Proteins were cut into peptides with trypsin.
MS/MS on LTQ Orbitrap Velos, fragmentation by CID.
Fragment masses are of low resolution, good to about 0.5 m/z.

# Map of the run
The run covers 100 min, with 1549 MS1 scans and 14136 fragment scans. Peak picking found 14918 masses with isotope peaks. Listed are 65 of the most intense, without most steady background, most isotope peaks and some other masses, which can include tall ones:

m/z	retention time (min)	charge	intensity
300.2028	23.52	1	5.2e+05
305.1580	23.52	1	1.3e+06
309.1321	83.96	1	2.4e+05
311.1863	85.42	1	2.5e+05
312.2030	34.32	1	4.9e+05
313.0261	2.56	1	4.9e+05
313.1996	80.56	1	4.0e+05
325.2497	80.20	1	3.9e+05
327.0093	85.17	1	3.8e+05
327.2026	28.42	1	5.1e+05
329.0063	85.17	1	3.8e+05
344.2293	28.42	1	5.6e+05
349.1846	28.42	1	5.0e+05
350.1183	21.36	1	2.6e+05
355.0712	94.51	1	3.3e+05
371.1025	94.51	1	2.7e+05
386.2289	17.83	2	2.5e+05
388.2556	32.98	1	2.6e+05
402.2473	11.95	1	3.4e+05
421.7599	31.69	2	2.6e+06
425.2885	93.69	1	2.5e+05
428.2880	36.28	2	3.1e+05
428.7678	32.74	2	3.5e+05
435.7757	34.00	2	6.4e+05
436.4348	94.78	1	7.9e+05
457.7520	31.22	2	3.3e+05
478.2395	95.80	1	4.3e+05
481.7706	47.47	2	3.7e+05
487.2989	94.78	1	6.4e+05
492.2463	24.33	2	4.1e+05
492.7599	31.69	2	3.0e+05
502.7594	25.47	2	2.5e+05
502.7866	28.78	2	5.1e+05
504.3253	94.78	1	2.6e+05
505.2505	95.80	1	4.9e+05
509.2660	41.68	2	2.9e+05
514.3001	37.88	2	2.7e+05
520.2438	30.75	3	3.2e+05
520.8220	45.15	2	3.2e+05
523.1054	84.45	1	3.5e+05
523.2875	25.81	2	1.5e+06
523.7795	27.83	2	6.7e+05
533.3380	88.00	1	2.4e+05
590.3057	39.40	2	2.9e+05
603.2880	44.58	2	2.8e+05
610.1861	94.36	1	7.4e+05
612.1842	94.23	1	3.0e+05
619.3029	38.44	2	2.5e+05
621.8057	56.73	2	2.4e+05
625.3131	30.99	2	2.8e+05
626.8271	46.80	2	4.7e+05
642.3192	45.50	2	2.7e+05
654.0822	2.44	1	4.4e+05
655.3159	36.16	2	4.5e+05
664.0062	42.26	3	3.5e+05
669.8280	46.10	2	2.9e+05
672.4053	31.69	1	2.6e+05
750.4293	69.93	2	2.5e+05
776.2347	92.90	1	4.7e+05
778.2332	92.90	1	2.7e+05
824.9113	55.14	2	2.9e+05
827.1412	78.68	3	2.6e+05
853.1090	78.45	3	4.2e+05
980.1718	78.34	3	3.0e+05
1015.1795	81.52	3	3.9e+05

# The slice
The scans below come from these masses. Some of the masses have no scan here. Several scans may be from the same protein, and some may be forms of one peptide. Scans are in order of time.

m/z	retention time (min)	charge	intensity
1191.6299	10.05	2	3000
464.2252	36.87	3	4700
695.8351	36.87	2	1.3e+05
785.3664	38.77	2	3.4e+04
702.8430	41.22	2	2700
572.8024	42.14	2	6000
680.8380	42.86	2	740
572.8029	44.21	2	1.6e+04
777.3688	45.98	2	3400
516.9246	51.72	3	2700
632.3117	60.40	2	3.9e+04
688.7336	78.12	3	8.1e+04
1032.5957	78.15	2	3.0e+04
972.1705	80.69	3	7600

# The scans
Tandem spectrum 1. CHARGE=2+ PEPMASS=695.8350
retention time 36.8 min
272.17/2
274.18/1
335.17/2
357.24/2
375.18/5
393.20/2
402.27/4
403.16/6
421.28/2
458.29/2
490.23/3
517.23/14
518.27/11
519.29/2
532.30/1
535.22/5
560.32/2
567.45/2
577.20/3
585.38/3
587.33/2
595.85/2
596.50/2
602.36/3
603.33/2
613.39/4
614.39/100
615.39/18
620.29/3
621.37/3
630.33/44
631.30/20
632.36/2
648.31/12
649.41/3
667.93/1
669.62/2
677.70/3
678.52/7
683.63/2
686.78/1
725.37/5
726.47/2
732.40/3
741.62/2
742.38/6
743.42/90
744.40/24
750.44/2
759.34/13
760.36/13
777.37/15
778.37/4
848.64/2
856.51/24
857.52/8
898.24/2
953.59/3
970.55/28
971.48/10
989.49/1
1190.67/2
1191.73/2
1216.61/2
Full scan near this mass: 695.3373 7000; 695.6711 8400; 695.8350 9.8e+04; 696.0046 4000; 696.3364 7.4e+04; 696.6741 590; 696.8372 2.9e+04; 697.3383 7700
Peak labels: 274.18 (y2 +VR) | 402.27 (y3 +Q) | 614.39 (y5 +PD) | 743.42 (y6 +E) | 856.51 (y7 +I) | 970.55 (y8 +N) | 1190.67 (y10 +GY) | 421.28 (b4) | 535.22 (b5 +N) | 648.31 (b6 +I) | 777.37 (b7 +E) | 989.49 (b9 +PD) | 1216.61 (b11 +QV) | 725.37 (y6-H2O) | 953.59 (y8-NH3) | 403.16 (b4-H2O) | 630.33 (b6-H2O) | 759.34 (b7-H2O) | 393.20 (a4) | 620.29 (a6) | 517.23 (b5-H2O or y4) | 615.39 (y5 iso1) | 649.41 (b6 iso1) | 726.47 (y6-H2O iso1) | 744.40 (y6 iso1) | 778.37 (b7 iso1) | 857.52 (y7 iso1) | 1191.73 (y10 iso1)
Candidate peptides:
1. EAGYNIEPDQVR (99%)

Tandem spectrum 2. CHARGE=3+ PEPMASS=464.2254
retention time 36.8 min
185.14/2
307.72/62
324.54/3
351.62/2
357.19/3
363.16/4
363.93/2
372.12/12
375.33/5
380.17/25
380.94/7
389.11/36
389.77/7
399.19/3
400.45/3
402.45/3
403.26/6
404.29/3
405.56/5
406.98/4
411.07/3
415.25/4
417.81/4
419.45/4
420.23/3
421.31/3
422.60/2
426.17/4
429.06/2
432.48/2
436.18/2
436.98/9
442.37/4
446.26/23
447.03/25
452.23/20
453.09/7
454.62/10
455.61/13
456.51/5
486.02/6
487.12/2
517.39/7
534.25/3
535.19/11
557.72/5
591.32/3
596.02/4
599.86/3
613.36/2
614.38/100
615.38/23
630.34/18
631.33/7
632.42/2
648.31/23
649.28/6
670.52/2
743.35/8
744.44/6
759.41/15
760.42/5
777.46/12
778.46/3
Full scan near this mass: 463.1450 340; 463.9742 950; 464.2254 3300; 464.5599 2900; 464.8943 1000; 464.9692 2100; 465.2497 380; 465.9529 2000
The same neutral mass as scan 1, at another charge and at about the same time. Recurring here: scan 1's b5, b6, b7, y5 and y6.
Peak labels: 517.39 (y4) | 614.38 (y5 +P) | 307.72 (y5²⁺) | 743.35 (y6 +E) | 372.12 (y6²⁺) | 535.19 (b5) | 648.31 (b6 +I) | 777.46 (b7 +E) | 389.11 (b7²⁺) | 630.34 (b6-H2O) | 759.41 (b7-H2O) | 380.17 (b7-H2O²⁺) | 615.38 (y5 iso1) | 649.28 (b6 iso1) | 760.42 (b7-H2O iso1) | 778.46 (b7 iso1)
Candidate peptides:
1. EAGYNIEPDQVR (99%)

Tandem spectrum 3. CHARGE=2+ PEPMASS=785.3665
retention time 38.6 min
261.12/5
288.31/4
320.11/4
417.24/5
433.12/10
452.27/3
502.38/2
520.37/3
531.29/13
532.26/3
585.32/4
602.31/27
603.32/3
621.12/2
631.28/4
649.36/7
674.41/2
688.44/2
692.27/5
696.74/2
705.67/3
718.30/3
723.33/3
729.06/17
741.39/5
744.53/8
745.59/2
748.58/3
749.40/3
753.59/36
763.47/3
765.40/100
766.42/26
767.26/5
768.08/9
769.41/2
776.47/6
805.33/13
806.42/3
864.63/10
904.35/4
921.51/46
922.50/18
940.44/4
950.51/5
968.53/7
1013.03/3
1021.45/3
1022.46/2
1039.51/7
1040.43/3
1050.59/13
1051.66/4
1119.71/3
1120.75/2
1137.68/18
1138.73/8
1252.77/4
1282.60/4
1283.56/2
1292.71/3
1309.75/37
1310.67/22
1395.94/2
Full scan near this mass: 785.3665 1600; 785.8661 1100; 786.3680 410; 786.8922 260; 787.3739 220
Peak labels: no ion series assigned
Candidate peptides: no reliable match

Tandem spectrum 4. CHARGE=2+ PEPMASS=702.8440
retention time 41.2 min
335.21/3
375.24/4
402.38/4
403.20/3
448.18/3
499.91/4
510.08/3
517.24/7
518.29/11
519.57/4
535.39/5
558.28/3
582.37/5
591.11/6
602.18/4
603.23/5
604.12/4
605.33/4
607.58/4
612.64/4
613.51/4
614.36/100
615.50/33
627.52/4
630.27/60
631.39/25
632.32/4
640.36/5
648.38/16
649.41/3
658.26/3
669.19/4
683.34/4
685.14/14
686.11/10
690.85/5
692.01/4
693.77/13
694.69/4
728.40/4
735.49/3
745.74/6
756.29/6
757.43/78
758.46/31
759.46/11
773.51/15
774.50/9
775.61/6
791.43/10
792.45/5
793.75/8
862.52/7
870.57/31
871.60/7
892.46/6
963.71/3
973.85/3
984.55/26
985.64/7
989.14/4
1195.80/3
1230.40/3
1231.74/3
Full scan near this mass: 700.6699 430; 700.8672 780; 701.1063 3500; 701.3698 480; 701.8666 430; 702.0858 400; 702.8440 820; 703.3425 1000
Relative to scan 1, the neutral mass is about 14.02 Da heavier. Recurring here: scan 1's b5, b6, y3 and y5. Shifted by that mass: scan 1's b7 to 791.43, y6 to 757.43, y7 to 870.57, y8 to 984.55.
Peak labels: 402.38 (y3 +QVR) | 614.36 (y5 +PD) | 757.43 (y6 +E[Methyl]) | 870.57 (y7 +I) | 984.55 (y8 +N) | 535.39 (b5) | 648.38 (b6 +I) | 791.43 (b7 +E[Methyl]) | 518.29 (b5-NH3) | 630.27 (b6-H2O) | 773.51 (b7-H2O) | 693.77 (p-H2O²⁺) | 615.50 (y5 iso1) | 631.39 (b6-H2O iso1) | 649.41 (b6 iso1) | 758.46 (y6 iso1) | 774.50 (b7-H2O iso1) | 792.45 (b7 iso1) | 871.60 (y7 iso1) | 985.64 (y8 iso1)
Candidate peptides:
1. EAGYNIE[Methyl]PDQVR (90%)

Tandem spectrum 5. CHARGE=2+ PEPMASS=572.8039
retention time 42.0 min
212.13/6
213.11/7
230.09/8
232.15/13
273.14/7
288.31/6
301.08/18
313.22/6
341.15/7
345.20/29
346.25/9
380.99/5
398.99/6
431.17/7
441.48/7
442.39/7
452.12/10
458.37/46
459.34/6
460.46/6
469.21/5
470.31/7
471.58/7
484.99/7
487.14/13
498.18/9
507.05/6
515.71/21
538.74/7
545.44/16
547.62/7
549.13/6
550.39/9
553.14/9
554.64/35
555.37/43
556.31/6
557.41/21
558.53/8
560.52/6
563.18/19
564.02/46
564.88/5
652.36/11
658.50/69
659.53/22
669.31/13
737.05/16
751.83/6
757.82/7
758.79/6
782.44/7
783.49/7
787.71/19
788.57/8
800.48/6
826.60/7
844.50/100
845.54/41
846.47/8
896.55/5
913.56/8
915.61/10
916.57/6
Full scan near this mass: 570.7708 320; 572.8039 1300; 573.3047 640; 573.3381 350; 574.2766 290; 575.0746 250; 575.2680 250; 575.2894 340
Peak labels: 232.15 (y2 +GR) | 345.20 (y3 +L) | 458.37 (y4 +L) | 557.41 (y5 +V) | 658.50 (y6 +T) | 844.50 (y8 +GE) | 915.61 (y9 +A) | 515.71 (y10²⁺ +N[Deamidated]) | 230.09 (b2 +NN[Deamidated]) | 301.08 (b3 +A) | 487.14 (b5 +GE) | 800.48 (b8 +TVL) | 913.56 (b9 +L) | 212.13 (b2-H2O) | 213.11 (b2-NH3) | 341.15 (b4-NH3) | 469.21 (b5-H2O) | 669.31 (b7-H2O) | 782.44 (b8-H2O) | 896.55 (b9-NH3) | 273.14 (a3) | 564.02 (p-H2O²⁺) | 459.34 (y4 iso1) | 558.53 (y5 iso1) | 659.53 (y6 iso1) | 845.54 (y8 iso1) | 916.57 (y9 iso1)
Candidate peptides:
1. NN[Deamidated]AGETVLLGR (75%)
2. N[Deamidated]NAGETVLLGR (25%)
Positional isomers that this scan does not fully resolve.

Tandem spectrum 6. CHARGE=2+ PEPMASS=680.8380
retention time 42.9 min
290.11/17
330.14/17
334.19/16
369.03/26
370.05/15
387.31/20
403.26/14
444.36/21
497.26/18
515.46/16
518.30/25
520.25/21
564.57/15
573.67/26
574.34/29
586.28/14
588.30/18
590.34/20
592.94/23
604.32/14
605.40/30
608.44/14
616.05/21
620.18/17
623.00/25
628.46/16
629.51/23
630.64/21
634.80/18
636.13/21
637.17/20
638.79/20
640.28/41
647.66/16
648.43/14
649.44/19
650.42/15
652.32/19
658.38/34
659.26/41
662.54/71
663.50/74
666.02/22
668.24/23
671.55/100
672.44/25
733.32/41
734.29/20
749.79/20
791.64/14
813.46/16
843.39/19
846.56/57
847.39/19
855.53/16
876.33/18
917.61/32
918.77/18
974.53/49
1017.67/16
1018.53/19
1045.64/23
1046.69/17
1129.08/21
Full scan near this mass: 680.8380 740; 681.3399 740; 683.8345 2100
Peak labels: 290.11 (y2 +N[Deamidated]R) | 403.26 (y3 +I) | 518.30 (y4 +D) | 605.40 (y5 +S) | 733.32 (y6 +Q) | 846.56 (y7 +I) | 917.61 (y8 +A) | 974.53 (y9 +G) | 1045.64 (y10 +A) | 387.31 (b4) | 444.36 (b5 +G) | 515.46 (b6 +A) | 628.46 (b7 +I) | 497.26 (b6-H2O) | 671.55 (p-H2O²⁺) | 734.29 (y6 iso1) | 847.39 (y7 iso1) | 918.77 (y8 iso1) | 1046.69 (y10 iso1)
Candidate peptides:
1. DVTAGAIQSDIN[Deamidated]R (98%)

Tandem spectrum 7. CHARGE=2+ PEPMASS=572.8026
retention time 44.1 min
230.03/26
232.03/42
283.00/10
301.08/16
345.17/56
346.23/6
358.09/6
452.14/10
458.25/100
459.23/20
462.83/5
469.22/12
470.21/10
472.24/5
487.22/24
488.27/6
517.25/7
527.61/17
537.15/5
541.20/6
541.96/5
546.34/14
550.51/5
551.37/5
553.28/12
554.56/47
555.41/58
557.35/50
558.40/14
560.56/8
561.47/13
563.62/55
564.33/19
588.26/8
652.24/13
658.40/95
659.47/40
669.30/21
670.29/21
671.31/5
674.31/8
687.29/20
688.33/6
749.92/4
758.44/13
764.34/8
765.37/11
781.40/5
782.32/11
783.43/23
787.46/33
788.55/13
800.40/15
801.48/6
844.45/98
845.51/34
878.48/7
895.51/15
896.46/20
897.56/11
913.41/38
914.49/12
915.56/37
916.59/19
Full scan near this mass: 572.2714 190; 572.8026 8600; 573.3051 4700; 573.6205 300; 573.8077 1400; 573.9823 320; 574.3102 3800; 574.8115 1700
Peak labels: 232.03 (y2 +GR) | 345.17 (y3 +L) | 458.25 (y4 +L) | 557.35 (y5 +V) | 658.40 (y6 +T) | 787.46 (y7 +E) | 844.45 (y8 +G) | 915.56 (y9 +A) | 230.03 (b2 +N[Deamidated]N) | 301.08 (b3 +A) | 358.09 (b4 +G) | 487.22 (b5 +E) | 588.26 (b6 +T) | 687.29 (b7 +V) | 800.40 (b8 +L) | 913.41 (b9 +L) | 283.00 (b3-H2O) | 469.22 (b5-H2O) | 669.30 (b7-H2O) | 670.29 (b7-NH3) | 782.32 (b8-H2O) | 895.51 (b9-H2O) | 896.46 (b9-NH3) | 563.62 (p-H2O²⁺) | 459.23 (y4 iso1) | 488.27 (b5 iso1) | 558.40 (y5 iso1) | 659.47 (y6 iso1) | 671.31 (b7-NH3 iso1) | 688.33 (b7 iso1) | 788.55 (y7 iso1) | 801.48 (b8 iso1) | 845.51 (y8 iso1) | 897.56 (b9-NH3 iso1) | 914.49 (b9 iso1) | 916.59 (y9 iso1)
Candidate peptides:
1. N[Deamidated]NAGETVLLGR (55%)
2. NN[Deamidated]AGETVLLGR (40%)
Positional isomers that this scan does not fully resolve.

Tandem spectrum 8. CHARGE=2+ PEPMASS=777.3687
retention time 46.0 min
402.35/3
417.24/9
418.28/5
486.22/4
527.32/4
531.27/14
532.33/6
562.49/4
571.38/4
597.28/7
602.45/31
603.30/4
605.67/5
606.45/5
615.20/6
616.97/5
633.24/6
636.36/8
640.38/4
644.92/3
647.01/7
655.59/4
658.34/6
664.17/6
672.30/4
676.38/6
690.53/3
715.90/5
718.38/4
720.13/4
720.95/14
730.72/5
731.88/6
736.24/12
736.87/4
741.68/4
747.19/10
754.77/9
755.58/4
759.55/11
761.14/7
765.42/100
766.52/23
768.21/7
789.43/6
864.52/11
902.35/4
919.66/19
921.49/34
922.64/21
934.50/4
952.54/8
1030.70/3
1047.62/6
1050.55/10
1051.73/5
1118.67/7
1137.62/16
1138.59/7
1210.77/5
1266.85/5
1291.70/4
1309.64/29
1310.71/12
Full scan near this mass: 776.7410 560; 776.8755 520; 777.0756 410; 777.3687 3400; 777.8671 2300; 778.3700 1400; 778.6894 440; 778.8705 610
Peak labels: no ion series assigned
Candidate peptides: none found

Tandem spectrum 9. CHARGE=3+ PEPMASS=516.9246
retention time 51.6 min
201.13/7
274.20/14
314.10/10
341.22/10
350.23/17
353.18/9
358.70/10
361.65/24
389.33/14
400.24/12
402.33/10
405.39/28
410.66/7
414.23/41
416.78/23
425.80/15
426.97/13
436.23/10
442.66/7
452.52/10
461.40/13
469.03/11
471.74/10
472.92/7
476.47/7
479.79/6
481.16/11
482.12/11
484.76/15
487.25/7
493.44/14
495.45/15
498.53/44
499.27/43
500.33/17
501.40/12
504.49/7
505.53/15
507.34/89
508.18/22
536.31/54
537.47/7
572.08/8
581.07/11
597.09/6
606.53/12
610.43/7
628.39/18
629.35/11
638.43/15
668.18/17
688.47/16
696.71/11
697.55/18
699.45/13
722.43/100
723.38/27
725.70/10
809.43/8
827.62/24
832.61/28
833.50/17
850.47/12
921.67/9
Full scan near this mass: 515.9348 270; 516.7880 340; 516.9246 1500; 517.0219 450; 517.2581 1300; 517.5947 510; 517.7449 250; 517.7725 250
Peak labels: 274.20 (y2 +VR) | 389.33 (y3 +D) | 536.31 (y4 +F) | 722.43 (y5 +W) | 850.47 (y6 +Q) | 425.80 (y6²⁺) | 461.40 (y7²⁺ +A) | 400.24 (b3 +ERN) | 499.27 (b4 +V) | 628.39 (b5 +Q[Deamidated]) | 699.45 (b6 +A) | 350.23 (b6²⁺) | 414.23 (b7²⁺ +Q) | 507.34 (b8²⁺ +W) | 581.07 (b9²⁺ +F) | 638.43 (b10²⁺ +D) | 610.43 (b5-H2O) | 809.43 (b7-H2O) | 405.39 (b7-H2O²⁺) | 498.53 (b8-H2O²⁺) | 500.33 (b4 iso1) | 537.47 (y4 iso1) | 723.38 (y5 iso1)
Candidate peptides:
1. ERNVQ[Deamidated]AQWFDVR (70%)
2. ERN[Deamidated]VQAQWFDVR (30%)
Positional isomers that this scan does not fully resolve.

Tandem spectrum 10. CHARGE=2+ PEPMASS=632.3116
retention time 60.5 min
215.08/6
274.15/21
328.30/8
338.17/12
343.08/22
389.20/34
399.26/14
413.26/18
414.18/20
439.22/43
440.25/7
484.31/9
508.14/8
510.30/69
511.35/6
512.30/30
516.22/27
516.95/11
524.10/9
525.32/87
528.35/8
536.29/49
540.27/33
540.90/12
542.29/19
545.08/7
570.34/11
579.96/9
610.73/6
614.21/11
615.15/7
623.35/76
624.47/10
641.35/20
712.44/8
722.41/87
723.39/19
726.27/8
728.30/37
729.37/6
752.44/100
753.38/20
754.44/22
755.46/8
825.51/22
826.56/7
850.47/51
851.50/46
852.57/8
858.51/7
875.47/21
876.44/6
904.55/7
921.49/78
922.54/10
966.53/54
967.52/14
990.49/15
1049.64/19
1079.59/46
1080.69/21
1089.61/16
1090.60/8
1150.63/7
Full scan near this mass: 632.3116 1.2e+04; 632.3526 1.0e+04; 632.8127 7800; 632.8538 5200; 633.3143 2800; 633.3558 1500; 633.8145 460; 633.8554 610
Peak labels: 274.15 (y2 +VR) | 389.20 (y3 +D) | 536.29 (y4 +F) | 722.41 (y5 +W) | 850.47 (y6 +Q) | 921.49 (y7 +A) | 1049.64 (y8 +Q) | 525.32 (y8²⁺) | 215.08 (b2 +N[Deamidated]V) | 343.08 (b3 +Q) | 414.18 (b4 +A) | 542.29 (b5 +Q) | 728.30 (b6 +W) | 875.47 (b7 +F) | 990.49 (b8 +D) | 1089.61 (b9 +V) | 904.55 (y7-NH3) | 858.51 (b7-NH3) | 623.35 (p-H2O²⁺) | 723.39 (y5 iso1) | 729.37 (b6 iso1) | 876.44 (b7 iso1) | 922.54 (y7 iso1) | 1090.60 (b9 iso1)
Candidate peptides:
1. N[Deamidated]VQAQWFDVR (98%)

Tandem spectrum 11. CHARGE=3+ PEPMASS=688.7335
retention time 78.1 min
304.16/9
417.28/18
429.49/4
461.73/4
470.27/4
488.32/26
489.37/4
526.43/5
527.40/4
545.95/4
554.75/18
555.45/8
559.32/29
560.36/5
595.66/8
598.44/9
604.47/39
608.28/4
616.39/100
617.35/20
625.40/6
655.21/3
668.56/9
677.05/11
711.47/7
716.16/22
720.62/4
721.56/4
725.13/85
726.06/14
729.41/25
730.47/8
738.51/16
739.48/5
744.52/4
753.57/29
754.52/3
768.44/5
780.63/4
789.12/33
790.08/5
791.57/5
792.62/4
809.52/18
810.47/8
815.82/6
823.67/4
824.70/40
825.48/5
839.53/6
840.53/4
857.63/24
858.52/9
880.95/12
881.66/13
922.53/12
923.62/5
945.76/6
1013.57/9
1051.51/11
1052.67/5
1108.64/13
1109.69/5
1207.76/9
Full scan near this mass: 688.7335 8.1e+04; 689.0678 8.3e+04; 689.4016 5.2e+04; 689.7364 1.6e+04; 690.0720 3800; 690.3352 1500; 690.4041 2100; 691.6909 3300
Peak labels: no ion series assigned
Candidate peptides: unknown

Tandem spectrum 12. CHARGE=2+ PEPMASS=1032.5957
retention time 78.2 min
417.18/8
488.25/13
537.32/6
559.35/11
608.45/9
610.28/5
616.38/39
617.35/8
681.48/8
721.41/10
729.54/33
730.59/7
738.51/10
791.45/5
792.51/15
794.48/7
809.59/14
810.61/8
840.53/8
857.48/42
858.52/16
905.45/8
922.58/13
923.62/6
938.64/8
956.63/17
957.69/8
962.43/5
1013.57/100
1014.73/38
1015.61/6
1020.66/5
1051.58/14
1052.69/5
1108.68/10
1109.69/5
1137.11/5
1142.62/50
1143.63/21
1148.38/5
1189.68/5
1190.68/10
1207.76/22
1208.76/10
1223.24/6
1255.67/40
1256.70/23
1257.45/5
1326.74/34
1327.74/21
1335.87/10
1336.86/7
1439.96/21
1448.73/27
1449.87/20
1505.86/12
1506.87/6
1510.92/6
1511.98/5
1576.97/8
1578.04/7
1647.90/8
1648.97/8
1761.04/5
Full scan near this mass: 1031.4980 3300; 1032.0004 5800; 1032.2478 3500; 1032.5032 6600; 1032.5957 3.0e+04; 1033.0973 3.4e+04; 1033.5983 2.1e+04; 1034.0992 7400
Peak labels: no ion series assigned
Candidate peptides: no confident match

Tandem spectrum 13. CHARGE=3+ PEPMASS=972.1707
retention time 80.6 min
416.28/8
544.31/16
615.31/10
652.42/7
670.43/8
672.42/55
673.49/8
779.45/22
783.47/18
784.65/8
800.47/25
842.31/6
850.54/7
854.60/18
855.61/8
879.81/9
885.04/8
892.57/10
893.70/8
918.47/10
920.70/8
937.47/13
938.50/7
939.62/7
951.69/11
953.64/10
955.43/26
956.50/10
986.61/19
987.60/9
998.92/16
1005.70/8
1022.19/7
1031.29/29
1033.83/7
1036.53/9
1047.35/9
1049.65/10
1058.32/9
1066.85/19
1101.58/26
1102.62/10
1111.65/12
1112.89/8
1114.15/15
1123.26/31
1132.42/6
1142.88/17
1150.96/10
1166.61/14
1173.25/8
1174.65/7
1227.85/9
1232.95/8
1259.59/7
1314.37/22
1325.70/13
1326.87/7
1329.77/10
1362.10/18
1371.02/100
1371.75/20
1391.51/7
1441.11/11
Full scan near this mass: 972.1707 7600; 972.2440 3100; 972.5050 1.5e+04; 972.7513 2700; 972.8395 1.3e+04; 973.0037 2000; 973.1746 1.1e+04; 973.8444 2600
Peak labels: 416.28 (y3 +QIR) | 544.31 (y4 +Q) | 615.31 (y5 +A) | 672.42 (y6 +G) | 800.47 (y7 +Q) | 986.61 (y8 +W) | 1101.58 (y9 +D) | 1329.77 (y11 +DI) | 1031.29 (y18²⁺) | 1066.85 (y19²⁺ +A) | 1123.26 (y20²⁺ +L) | 670.43 (b6) | 783.47 (b7 +L) | 854.60 (b8 +A) | 955.43 (b9 +T) | 1111.65 (b11 +GV) | 1325.70 (b13 +DV) | 1058.32 (b19²⁺) | 1314.37 (b24²⁺) | 1371.02 (b25²⁺ +I) | 1022.19 (y18-H2O²⁺) | 1227.85 (y22-H2O²⁺) | 652.42 (b6-H2O) | 937.47 (b9-H2O) | 673.49 (y6 iso1) | 784.65 (b7 iso1) | 855.61 (b8 iso1) | 956.50 (b9 iso1) | 987.60 (y8 iso1) | 1102.62 (y9 iso1) | 1326.87 (b13 iso1)
Candidate peptides:
1. EAIEQVLATGVDVFLDIDWQGAQQIR (99%)

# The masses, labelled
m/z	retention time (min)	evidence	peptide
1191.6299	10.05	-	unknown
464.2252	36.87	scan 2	EAGYNIEPDQVR
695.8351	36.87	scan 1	EAGYNIEPDQVR
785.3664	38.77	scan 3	unknown
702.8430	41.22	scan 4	EAGYNIE[Methyl]PDQVR
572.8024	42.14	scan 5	NN[Deamidated]AGETVLLGR (site uncertain)
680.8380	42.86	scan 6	DVTAGAIQSDIN[Deamidated]R
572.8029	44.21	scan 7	N[Deamidated]NAGETVLLGR (site uncertain)
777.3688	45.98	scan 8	unknown
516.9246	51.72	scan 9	ERNVQ[Deamidated]AQWFDVR (site uncertain)
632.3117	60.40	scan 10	N[Deamidated]VQAQWFDVR
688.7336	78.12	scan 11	unknown
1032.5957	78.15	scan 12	unknown
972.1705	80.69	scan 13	EAIEQVLATGVDVFLDIDWQGAQQIR